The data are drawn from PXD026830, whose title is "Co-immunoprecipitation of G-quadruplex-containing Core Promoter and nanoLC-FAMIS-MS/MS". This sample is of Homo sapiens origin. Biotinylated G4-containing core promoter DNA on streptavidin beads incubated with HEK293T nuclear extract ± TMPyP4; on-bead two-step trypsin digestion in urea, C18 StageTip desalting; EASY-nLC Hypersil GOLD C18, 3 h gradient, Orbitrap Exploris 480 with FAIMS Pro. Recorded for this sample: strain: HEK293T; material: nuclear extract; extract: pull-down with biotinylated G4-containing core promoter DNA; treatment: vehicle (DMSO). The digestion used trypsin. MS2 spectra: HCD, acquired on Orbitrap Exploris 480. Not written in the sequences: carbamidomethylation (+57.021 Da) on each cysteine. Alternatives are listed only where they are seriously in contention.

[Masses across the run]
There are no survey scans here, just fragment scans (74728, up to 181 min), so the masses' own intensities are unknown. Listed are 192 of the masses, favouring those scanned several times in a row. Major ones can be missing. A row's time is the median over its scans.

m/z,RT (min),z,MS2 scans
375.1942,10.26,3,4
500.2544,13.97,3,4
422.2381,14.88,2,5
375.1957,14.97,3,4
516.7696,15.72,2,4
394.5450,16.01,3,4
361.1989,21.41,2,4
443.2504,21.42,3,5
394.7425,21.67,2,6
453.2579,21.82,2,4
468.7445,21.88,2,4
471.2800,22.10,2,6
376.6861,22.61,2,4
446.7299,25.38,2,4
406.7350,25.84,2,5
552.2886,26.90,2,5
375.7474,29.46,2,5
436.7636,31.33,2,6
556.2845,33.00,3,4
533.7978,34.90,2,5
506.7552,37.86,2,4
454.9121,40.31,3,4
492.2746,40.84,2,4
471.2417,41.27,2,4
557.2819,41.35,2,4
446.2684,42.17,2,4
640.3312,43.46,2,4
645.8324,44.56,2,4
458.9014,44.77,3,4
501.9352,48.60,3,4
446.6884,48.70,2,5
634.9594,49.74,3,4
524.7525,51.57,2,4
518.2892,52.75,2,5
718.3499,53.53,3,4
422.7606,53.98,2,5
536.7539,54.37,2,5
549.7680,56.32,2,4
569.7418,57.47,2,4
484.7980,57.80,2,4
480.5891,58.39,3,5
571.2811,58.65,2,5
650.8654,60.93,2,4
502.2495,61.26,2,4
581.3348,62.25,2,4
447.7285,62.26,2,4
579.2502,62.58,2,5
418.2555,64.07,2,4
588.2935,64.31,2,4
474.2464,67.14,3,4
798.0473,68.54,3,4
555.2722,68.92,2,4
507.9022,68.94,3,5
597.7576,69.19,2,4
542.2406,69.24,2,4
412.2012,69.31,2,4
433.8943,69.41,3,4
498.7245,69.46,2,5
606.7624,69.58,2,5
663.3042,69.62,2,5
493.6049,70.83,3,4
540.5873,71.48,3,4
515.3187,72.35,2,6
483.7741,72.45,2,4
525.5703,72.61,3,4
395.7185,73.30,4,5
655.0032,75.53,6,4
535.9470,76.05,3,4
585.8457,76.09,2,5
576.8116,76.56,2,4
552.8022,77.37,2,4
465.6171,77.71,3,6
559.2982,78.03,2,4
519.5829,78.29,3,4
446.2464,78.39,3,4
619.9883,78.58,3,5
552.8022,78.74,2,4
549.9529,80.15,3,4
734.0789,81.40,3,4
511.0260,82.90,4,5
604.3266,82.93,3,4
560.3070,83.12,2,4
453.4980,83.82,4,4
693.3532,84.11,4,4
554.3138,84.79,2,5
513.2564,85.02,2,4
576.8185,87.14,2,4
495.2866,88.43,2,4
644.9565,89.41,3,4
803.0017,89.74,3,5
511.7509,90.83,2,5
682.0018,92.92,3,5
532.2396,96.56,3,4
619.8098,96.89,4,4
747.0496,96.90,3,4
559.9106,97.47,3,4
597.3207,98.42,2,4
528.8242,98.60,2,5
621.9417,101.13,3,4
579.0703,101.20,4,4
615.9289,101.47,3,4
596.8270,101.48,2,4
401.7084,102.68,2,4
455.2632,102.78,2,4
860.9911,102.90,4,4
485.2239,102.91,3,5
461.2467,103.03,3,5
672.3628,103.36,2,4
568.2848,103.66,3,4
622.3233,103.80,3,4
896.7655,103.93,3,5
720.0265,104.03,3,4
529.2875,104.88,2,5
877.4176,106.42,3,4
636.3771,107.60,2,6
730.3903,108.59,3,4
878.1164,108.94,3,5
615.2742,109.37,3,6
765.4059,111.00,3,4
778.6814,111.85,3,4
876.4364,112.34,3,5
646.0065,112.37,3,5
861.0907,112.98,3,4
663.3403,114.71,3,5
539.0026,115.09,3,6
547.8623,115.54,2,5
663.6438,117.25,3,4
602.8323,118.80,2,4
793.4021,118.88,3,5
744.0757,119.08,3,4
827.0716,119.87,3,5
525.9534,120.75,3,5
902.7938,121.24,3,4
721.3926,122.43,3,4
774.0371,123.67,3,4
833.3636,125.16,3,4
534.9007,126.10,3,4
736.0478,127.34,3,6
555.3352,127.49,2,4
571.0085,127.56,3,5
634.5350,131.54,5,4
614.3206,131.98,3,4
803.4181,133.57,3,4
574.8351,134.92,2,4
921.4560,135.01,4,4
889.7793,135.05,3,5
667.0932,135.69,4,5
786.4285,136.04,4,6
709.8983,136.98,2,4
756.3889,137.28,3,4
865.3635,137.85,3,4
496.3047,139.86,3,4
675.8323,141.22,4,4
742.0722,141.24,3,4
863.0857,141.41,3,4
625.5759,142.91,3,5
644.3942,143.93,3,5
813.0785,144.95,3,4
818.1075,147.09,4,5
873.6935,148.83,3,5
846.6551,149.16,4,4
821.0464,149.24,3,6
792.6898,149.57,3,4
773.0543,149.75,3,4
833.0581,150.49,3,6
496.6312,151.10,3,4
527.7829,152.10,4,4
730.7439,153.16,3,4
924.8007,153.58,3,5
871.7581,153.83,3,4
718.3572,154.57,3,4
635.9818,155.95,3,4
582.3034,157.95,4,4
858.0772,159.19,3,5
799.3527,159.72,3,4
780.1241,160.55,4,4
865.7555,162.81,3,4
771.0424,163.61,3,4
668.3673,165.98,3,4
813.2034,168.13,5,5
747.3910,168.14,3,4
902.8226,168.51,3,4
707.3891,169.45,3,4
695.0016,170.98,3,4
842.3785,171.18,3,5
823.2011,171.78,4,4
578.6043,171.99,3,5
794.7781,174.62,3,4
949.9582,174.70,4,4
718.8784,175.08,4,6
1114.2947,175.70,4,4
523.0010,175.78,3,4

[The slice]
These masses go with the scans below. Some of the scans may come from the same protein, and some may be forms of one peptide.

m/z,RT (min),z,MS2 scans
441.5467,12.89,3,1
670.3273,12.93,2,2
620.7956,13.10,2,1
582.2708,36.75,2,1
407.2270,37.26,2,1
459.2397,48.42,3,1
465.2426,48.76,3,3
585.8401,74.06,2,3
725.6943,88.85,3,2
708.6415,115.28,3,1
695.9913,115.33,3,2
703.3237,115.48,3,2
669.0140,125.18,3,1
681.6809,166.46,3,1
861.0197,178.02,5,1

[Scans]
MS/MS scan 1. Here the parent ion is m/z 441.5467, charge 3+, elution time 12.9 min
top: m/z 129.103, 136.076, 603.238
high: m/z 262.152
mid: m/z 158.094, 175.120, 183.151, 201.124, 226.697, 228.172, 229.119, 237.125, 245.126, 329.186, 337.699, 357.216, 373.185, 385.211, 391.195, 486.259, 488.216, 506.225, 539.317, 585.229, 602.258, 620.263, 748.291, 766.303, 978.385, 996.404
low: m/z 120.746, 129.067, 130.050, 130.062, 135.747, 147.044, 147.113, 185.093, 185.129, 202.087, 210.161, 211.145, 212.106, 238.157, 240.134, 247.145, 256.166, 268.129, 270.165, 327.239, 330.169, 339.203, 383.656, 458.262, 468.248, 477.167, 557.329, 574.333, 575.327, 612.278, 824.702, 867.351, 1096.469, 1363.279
Annotation: 175.120 [y1 +R] | 262.152 [y2 +S] | 391.195 [y3 +E] | 506.225 [y4 +D] | 603.238 [y5 +N[-17.0265]] | 766.303 [y6 +Y] | 383.656 [y6++] | 867.351 [y7 +T] | 996.404 [y8 +E] | 612.278 [y10++ +KV] | 228.172 [b2 +VK] | 327.239 [b3 +V] | 557.329 [b5 +ET] | 158.094 [y1-NH3] | 245.126 [y2-NH3] | 373.185 [y3-H2O] | 488.216 [y4-H2O] | 585.229 [y5-H2O] | 748.291 [y6-H2O] | 978.385 [y8-H2O] | 210.161 [b2-H2O] | 211.145 [b2-NH3] | 539.317 [b5-H2O] | 270.165 [b5-H2O++] | 201.124 [internal VE-CO] | 229.119 [internal VE] | 330.169 [internal VET] | 339.203 [internal KVE-H2O] | 357.216 [internal KVE] | 458.262 [internal KVET] | 477.167 [internal TYN[-17.0265]D] | 136.076 [imm Y]
Call: VKVETYN[-17.0265]DESR 75%
Protein: Replication protein A 70 kDa DNA-binding subunit (RPA1, P27694), if the peptide is right

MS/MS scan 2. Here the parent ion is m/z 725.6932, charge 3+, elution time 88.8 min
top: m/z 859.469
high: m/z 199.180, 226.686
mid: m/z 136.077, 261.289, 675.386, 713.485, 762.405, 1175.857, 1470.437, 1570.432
Annotation: 675.386 [y6] | 762.405 [y7 +S] | 859.469 [y8 +P] | 199.180 [a2]
Call: LLSEGVCTNDNIPSVSSINR 60%
Protein: Paired box protein Pax-6 (PAX6, P26367), if the peptide is right

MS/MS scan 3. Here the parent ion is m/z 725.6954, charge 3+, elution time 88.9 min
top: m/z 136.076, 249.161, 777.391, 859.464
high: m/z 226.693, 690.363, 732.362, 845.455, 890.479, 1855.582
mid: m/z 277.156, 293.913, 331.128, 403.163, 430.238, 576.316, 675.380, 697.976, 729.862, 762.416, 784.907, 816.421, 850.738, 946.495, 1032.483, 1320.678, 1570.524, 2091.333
Annotation: 576.316 [y5] | 675.380 [y6 +V] | 762.416 [y7 +S] | 859.464 [y8 +P] | 430.238 [y8++]
Call: LLSEGVCTNDNIPSVSSINR 60%
Protein: Paired box protein Pax-6 (PAX6, P26367), if the peptide is right

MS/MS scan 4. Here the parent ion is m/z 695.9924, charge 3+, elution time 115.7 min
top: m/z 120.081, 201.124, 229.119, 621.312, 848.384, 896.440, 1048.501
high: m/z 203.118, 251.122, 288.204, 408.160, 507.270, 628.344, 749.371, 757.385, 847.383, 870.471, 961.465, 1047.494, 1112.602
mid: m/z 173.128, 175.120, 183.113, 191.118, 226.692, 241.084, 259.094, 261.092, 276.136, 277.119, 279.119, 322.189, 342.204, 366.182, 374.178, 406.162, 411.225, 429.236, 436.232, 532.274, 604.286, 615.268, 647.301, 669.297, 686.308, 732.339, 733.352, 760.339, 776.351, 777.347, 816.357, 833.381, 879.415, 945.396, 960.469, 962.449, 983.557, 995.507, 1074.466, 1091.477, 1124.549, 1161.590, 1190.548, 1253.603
Annotation: 175.120 [y1 +R] | 322.189 [y2 +F] | 436.232 [y3 +N] | 507.270 [y4 +A] | 621.312 [y5 +N] | 749.371 [y6 +Q] | 896.440 [y7 +F] | 995.507 [y8 +V] | 1124.549 [y9 +E] | 1253.603 [y10 +E] | 615.268 [b5] | 686.308 [b6 +A] | 833.381 [b7 +F] | 1091.477 [b9 +EE] | 1190.548 [b10 +V] | 669.297 [b11++ +F] | 604.286 [y5-NH3] | 732.339 [y6-NH3] | 879.415 [y7-NH3] | 816.357 [b7-NH3] | 945.396 [b8-NH3] | 406.162 [internal FEE] | 120.081 [imm F]
Call: DKNEQAFEEVFQNANFR 99%
Protein: Replication protein A 70 kDa DNA-binding subunit (RPA1, P27694)
Probable co-eluting peptide: DIISIAEDEDLR, 2+, precursor 694.85. Ions: 229.119 [b2] | 288.204 [y2] | 342.204 [b3] | 429.236 [b4] | 532.274 [y4] | 647.301 [y5] | 847.383 [y7] | 960.469 [y8] | 1047.494 [y9]

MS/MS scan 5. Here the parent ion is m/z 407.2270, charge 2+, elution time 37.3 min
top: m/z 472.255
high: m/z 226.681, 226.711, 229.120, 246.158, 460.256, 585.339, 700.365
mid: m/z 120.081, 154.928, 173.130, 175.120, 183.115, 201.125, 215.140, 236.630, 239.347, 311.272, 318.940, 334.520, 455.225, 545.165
Annotation: 175.120 [y1 +R] | 246.158 [y2 +A] | 472.255 [y4 +PE] | 236.630 [y4++] | 585.339 [y5 +L] | 700.365 [y6 +D] | 229.120 [b2 +ID] | 455.225 [y4-NH3] | 201.125 [a2]
Call: IDLPEAR 99%
Protein: Paired box protein Pax-6 (PAX6, P26367)

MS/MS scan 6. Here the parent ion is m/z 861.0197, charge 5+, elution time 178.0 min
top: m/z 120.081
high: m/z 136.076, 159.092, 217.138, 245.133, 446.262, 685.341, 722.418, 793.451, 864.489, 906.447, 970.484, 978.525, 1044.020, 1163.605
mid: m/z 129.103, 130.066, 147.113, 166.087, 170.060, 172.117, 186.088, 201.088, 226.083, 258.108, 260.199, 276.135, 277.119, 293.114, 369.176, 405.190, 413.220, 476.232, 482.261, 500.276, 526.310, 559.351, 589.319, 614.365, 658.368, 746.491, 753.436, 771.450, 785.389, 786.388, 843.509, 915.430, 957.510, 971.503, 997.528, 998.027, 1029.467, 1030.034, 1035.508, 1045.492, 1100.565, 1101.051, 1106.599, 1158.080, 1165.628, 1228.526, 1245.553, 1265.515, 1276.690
Annotation: 147.113 [y1 +K] | 260.199 [y2 +L] | 446.262 [y4 +GE] | 559.351 [y5 +L] | 722.418 [y6 +Y] | 793.451 [y7 +A] | 864.489 [y8 +A] | 978.525 [y9 +N] | 1106.599 [y10 +Q] | 1163.605 [y11 +G] | 1276.690 [y12 +L] | 245.133 [b2 +MI] | 658.368 [b6] | 771.450 [b7 +I] | 957.510 [b9 +AD] | 129.103 [y1-H2O] | 526.310 [b5-H2O] | 753.436 [b7-H2O] | 217.138 [a2] | 186.088 [internal GQ] | 201.088 [internal AE] | 258.108 [internal QE] | 276.135 [internal FQ] | 413.220 [internal LGQN] | 120.081 [imm F] | 136.076 [imm Y] | 159.092 [imm W]
Call: MILSVNIADFQENQWVTCFQESAEAILGQNAAYLGELK 90%
Protein: Replication protein A 70 kDa DNA-binding subunit (RPA1, P27694)
Probable co-eluting peptide: KASFEEASNQLINHIEQFLDTNETPYFMK, 4+, precursor 861.91. Ions: 685.341 [y5] | 786.388 [y6] | 915.430 [y7] | 1245.553 [y10]

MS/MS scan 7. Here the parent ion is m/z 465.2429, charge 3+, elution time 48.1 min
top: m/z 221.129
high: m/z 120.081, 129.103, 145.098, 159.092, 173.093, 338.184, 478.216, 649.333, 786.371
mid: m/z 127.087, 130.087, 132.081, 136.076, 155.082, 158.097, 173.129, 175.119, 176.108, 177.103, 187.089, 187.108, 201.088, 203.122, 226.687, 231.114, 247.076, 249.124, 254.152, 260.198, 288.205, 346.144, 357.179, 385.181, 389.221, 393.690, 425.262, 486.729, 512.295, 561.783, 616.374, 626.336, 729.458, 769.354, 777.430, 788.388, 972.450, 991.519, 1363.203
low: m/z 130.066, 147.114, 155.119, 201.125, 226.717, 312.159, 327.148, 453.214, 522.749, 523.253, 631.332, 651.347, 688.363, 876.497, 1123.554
Annotation: 175.119 [y1 +R] | 338.184 [y2 +Y] | 453.214 [y3 +D] | 649.333 [y5 +PV] | 777.430 [y6 +K] | 389.221 [y6++] | 876.497 [y7 +V] | 991.519 [y8 +D] | 561.783 [y9++ +M] | 173.093 [b2 +AT] | 155.082 [b2-H2O] | 254.152 [b3-H2O] | 145.098 [a2] | 312.159 [internal PVD] | 346.144 [internal VMD] | 136.076 [imm Y]
Call: ATVMDVKPVDYR 99%
Protein: Replication protein A 70 kDa DNA-binding subunit (RPA1, P27694)
Probable co-eluting peptide: TFTAWCNSHLR, 3+, precursor 464.89. Ions: 249.124 [b2] | 288.205 [y2] | 425.262 [y3] | 512.295 [y4] | 626.336 [y5] | 786.371 [y6] | 972.450 [y7]

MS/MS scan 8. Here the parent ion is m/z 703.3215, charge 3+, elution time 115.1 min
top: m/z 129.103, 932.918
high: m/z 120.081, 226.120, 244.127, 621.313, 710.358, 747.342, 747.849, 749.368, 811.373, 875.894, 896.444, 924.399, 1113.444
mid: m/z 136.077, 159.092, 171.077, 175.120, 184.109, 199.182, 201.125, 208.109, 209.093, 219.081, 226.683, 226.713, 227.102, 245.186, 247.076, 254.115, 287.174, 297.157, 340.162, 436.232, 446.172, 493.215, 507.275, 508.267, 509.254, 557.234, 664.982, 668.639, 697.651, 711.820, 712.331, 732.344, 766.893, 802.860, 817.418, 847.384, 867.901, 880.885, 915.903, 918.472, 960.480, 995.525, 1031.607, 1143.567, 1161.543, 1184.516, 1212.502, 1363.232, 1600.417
Against scan 4, the neutral mass is about 21.99 Da heavier. Shared peaks include scan 4's y1, y3, y4, y5, y6, y7 and y8. Moved by the same mass: scan 4's b9 to 1113.444.
Annotation: 175.120 [y1 +R] | 436.232 [y3 +NF] | 507.275 [y4 +A] | 621.313 [y5 +N] | 749.368 [y6 +Q] | 896.444 [y7 +F] | 995.525 [y8 +V] | 711.820 [y11++ +FE[+21.9819]E] | 747.342 [y12++ +A] | 811.373 [y13++ +Q] | 875.894 [y14++ +E] | 932.918 [y15++ +N] | 664.982 [y16+++ +K] | 244.127 [b2 +DK] | 1113.444 [b9] | 557.234 [b9++] | 1212.502 [b10 +V] | 732.344 [y6-NH3] | 802.860 [y13-NH3++] | 924.399 [y15-NH3++] | 226.120 [b2-H2O] | 227.102 [b2-NH3] | 340.162 [b3-H2O] | 171.077 [b3-NH3++] | 1184.516 [a10] | 697.651 [precursor-NH3+++] | 120.081 [imm F] | 747.849 [y12++ M+1]
Call: DKNEQAFEEVFQNANFR and a sodium ion in place of a proton (+21.982 Da), position not fixed by the fragments 90%
Protein: Replication protein A 70 kDa DNA-binding subunit (RPA1, P27694)

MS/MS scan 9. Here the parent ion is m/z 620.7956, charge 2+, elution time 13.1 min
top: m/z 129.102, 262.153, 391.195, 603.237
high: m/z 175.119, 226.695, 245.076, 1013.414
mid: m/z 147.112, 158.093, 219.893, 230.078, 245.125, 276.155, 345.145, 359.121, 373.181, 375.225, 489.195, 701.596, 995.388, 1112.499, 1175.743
Annotation: 175.119 [y1 +R] | 262.153 [y2 +S] | 391.195 [y3 +E] | 1013.414 [y8] | 1112.499 [y9 +V] | 158.093 [y1-NH3] | 245.125 [y2-NH3] | 373.181 [y3-H2O] | 489.195 [y4-NH3] | 603.237 [y5-NH3] | 995.388 [y8-H2O] | 230.078 [internal ND] | 245.076 [internal DE] | 359.121 [internal NDE]
Call: KVETYNDESR 99%
Protein: Replication protein A 70 kDa DNA-binding subunit (RPA1, P27694)

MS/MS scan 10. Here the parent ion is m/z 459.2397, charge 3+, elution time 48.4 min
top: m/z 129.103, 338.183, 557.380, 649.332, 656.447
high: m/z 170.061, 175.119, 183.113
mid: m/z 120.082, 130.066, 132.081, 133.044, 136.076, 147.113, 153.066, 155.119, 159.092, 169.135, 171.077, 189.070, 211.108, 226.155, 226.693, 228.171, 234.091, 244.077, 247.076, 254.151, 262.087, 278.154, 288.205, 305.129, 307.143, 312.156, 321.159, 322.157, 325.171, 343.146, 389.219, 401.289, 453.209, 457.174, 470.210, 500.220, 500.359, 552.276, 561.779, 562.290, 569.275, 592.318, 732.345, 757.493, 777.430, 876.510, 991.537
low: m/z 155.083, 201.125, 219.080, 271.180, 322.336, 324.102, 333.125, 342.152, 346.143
Against scan 7, the neutral mass is about 18.01 Da lighter. Shared peaks include scan 7's y2, y3, y5, y6, y6++, y7, y8 and y9++. Shifted by that mass: that scan's b2 to 155.083.
Annotation: 175.119 [y1 +R] | 338.183 [y2 +Y] | 453.209 [y3 +D] | 552.276 [y4 +V] | 649.332 [y5 +P] | 325.171 [y5++] | 777.430 [y6 +K] | 389.219 [y6++] | 876.510 [y7 +V] | 991.537 [y8 +D] | 561.779 [y9++ +M] | 155.083 [b2 +AT[-18.0106]] | 254.151 [b3 +V] | 500.220 [b5 +MD] | 321.159 [y2-NH3] | 226.155 [a3] | 312.156 [internal PVD] | 346.143 [internal VMD] | 136.076 [imm Y]
Call: AT[-18.0106]VMDVKPVDYR 80%
Protein: Replication protein A 70 kDa DNA-binding subunit (RPA1, P27694), if the peptide is right

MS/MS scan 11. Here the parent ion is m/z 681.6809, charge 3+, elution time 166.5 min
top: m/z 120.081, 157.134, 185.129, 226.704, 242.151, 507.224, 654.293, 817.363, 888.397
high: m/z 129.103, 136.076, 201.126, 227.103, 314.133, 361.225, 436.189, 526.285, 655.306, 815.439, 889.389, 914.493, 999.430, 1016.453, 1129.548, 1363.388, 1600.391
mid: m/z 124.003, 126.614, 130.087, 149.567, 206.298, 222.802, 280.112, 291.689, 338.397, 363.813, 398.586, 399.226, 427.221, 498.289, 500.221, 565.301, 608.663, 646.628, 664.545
Annotation: 436.189 [y3 +CEK] | 507.224 [y4 +A] | 654.293 [y5 +F] | 817.363 [y6 +Y] | 888.397 [y7 +A] | 1016.453 [y8 +Q] | 1129.548 [y9 +I] | 185.129 [b2 +AL] | 242.151 [b3 +G] | 815.439 [b8] | 914.493 [b9 +V] | 129.103 [y1-H2O] | 130.087 [y1-NH3] | 999.430 [y8-NH3] | 500.221 [y8-NH3++] | 157.134 [a2] | 201.126 [internal SL] | 227.103 [internal PE] | 427.221 [internal PESL] | 120.081 [imm F] | 136.076 [imm Y]
Call: ALGFPESLVIQAYFACEK 99%
Protein: UV excision repair protein RAD23 homolog A (RAD23A, P54725)

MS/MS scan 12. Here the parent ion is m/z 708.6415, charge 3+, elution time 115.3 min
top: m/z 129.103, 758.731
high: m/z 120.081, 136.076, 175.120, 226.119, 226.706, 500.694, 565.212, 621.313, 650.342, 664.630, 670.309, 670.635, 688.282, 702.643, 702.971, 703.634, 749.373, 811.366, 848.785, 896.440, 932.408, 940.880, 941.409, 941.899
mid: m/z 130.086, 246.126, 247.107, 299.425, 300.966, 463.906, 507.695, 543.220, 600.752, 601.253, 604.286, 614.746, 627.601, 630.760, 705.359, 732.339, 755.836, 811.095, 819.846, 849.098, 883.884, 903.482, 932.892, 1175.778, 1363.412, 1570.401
Against scan 4, the neutral mass is about 37.95 Da heavier. Shared peaks include that scan's y1, y5, y6 and y7. Moved by the same mass, divided by the ion's charge: that scan's b11++ to 688.282.
Annotation: 175.120 [y1 +R] | 621.313 [y5] | 749.373 [y6 +Q] | 896.440 [y7 +F] | 883.884 [y14++] | 627.601 [y15+++ +N] | 500.694 [b8++] | 565.212 [b9++ +E] | 614.746 [b10++ +V] | 688.282 [b11++ +F] | 604.286 [y5-NH3] | 732.339 [y6-NH3] | 226.119 [b2-H2O] | 702.643 [precursor-H2O+++] | 702.971 [precursor-NH3+++] | 120.081 [imm F]
Call: DKNEQAFEEVFQNANFR and a calcium ion in place of two protons (+37.947 Da), position not fixed by the fragments 90%
Protein: Replication protein A 70 kDa DNA-binding subunit (RPA1, P27694)

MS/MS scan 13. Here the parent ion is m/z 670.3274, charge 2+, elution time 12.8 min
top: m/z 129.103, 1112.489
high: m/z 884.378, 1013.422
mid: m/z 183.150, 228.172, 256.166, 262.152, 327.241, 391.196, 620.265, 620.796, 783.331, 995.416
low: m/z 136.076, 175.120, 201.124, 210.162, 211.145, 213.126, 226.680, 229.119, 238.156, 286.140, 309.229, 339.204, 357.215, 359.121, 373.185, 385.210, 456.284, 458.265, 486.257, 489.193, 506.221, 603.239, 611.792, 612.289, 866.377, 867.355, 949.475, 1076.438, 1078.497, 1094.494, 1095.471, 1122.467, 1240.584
Compared with scan 9, the neutral mass is about 99.06 Da heavier. The peaks in common include scan 9's y1, y2, y3, y8 and y9.
Annotation: 175.120 [y1 +R] | 262.152 [y2 +S] | 391.196 [y3 +E] | 506.221 [y4 +D] | 620.265 [y5 +N] | 783.331 [y6 +Y] | 884.378 [y7 +T] | 1013.422 [y8 +E] | 1112.489 [y9 +V] | 1240.584 [y10 +K] | 620.796 [y10++] | 228.172 [b2 +VK] | 327.241 [b3 +V] | 456.284 [b4 +E] | 949.475 [b8] | 373.185 [y3-H2O] | 489.193 [y4-NH3] | 603.239 [y5-NH3] | 867.355 [y7-NH3] | 995.416 [y8-H2O] | 1095.471 [y9-NH3] | 611.792 [y10-H2O++] | 612.289 [y10-NH3++] | 210.162 [b2-H2O] | 211.145 [b2-NH3] | 309.229 [b3-H2O] | 201.124 [internal VE-CO] | 229.119 [internal VE] | 339.204 [internal KVE-H2O] | 357.215 [internal KVE] | 359.121 [internal NDE] | 458.265 [internal KVET] | 136.076 [imm Y]
Call: VKVETYNDESR 99%
Protein: Replication protein A 70 kDa DNA-binding subunit (RPA1, P27694)

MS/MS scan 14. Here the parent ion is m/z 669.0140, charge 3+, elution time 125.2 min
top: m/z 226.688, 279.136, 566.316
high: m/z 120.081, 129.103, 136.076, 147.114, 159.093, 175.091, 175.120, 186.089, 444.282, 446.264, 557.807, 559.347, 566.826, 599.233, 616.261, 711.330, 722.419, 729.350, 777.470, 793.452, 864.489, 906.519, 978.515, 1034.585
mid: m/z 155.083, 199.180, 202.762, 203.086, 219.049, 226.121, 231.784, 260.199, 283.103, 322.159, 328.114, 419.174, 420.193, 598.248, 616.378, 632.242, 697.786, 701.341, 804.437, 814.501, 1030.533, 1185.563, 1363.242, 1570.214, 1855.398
Against scan 6, this peptide measures about 2296.04 Da lighter. The peaks in common include that scan's y1, y2, y4, y5, y6, y7 and y8.
Annotation: 147.114 [y1 +K] | 260.199 [y2 +L] | 446.264 [y4 +GE] | 559.347 [y5 +L] | 722.419 [y6 +Y] | 793.452 [y7 +A] | 864.489 [y8 +A] | 616.261 [b6] | 729.350 [b7 +I] | 129.103 [y1-H2O] | 328.114 [b3-NH3] | 598.248 [b6-H2O] | 599.233 [b6-NH3] | 711.330 [b7-H2O] | 420.193 [internal NAAY] | 136.076 [imm Y]
Call: QESAEAILGQNAAYLGELK 99%
Protein: Replication protein A 70 kDa DNA-binding subunit (RPA1, P27694)

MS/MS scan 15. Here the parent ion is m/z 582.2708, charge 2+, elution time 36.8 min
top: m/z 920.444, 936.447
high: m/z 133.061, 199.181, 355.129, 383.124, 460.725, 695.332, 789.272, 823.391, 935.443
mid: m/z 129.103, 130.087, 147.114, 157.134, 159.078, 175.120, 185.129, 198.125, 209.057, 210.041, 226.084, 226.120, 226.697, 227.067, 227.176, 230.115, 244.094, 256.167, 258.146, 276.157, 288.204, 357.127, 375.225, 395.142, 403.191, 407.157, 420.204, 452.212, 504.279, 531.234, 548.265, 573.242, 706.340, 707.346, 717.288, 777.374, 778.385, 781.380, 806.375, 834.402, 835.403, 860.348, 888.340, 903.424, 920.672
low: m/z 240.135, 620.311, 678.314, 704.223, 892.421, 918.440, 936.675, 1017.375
Annotation: 175.120 [y1 +R] | 420.204 [y3 +NM] | 548.265 [y4 +Q] | 695.332 [y5 +F] | 823.391 [y6 +Q] | 920.444 [y7 +P] | 460.725 [y7++] | 244.094 [b2 +DQ] | 531.234 [y4-NH3] | 903.424 [y7-NH3] | 452.212 [y7-NH3++] | 226.084 [b2-H2O] | 227.067 [b2-NH3]
Call: DQPQFQNMR 90%
Protein: UV excision repair protein RAD23 homolog A (RAD23A, P54725)
Probable co-eluting peptide: LITGASDSELR, 2+, precursor 581.31. Ions: 227.176 [b2] | 288.204 [y2] | 504.279 [y4] | 706.340 [y6] | 777.374 [y7] | 834.402 [y8] | 935.443 [y9]

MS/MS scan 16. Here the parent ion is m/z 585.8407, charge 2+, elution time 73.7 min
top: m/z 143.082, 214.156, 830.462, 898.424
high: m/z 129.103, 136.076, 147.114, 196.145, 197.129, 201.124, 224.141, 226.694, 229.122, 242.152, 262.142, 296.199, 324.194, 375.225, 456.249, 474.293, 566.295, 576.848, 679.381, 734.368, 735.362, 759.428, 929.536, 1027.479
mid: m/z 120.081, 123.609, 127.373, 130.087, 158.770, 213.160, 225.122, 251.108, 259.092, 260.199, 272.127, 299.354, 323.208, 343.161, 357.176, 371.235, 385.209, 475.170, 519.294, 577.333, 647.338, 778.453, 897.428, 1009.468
Annotation: 147.114 [y1 +K] | 262.142 [y2 +D] | 375.225 [y3 +L] | 474.293 [y4 +V] | 759.428 [y7 +GDI] | 830.462 [y8 +A] | 929.536 [y9 +V] | 242.152 [b2 +QL] | 129.103 [y1-H2O] | 130.087 [y1-NH3] | 224.141 [b2-H2O] | 225.122 [b2-NH3] | 323.208 [b3-H2O] | 324.194 [b3-NH3] | 566.295 [b6-H2O] | 679.381 [b7-H2O] | 778.453 [b8-H2O] | 214.156 [a2] | 577.333 [precursor-NH3++] | 201.124 [internal DI-CO] | 213.160 [internal LV] | 229.122 [internal DI] | 343.161 [internal VAGD] | 357.176 [internal AGDI] | 385.209 [internal GDIV]
Call: QLVAGDIVLDK 99%
Protein: AFG2-interacting ribosome maturation factor (AIRIM, Q9NX04)

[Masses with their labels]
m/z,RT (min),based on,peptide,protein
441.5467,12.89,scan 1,VKVETYN[-17.0265]DESR (uncertain),"RPA1, if the peptide is right"
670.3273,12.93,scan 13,VKVETYNDESR,RPA1
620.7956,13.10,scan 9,KVETYNDESR,RPA1
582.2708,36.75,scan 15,DQPQFQNMR,RAD23A
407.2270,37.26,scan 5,IDLPEAR,PAX6
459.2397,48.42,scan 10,AT[-18.0106]VMDVKPVDYR (uncertain),"RPA1, if the peptide is right"
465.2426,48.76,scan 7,ATVMDVKPVDYR,RPA1
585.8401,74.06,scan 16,QLVAGDIVLDK,AIRIM
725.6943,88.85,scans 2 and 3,LLSEGVCTNDNIPSVSSINR (uncertain),"PAX6, if the peptide is right"
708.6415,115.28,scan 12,"DKNEQAFEEVFQNANFR and a calcium ion in place of two protons (+37.947 Da), position not fixed by the fragments",RPA1
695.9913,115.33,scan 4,DKNEQAFEEVFQNANFR,RPA1
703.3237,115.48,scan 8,"DKNEQAFEEVFQNANFR, carrying a sodium ion in place of a proton (+21.982 Da) at an undetermined site",RPA1
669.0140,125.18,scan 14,QESAEAILGQNAAYLGELK,RPA1
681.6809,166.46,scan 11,ALGFPESLVIQAYFACEK,RAD23A
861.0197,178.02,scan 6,MILSVNIADFQENQWVTCFQESAEAILGQNAAYLGELK,RPA1

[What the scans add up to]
- Scans 4, 6, 7, 8, 9, 12, 13 and 14: 6 peptides of Replication protein A 70 kDa DNA-binding subunit (RPA1, P27694). These scans cover residues 514-568, 576-586 and 589-600 of its 616 residues. Scans 1 and 10 may belong here too.
- Scans 11 and 15: 2 peptides of UV excision repair protein RAD23 homolog A (RAD23A, P54725). These scans cover residues 237-245 and 329-346 of its 363 residues.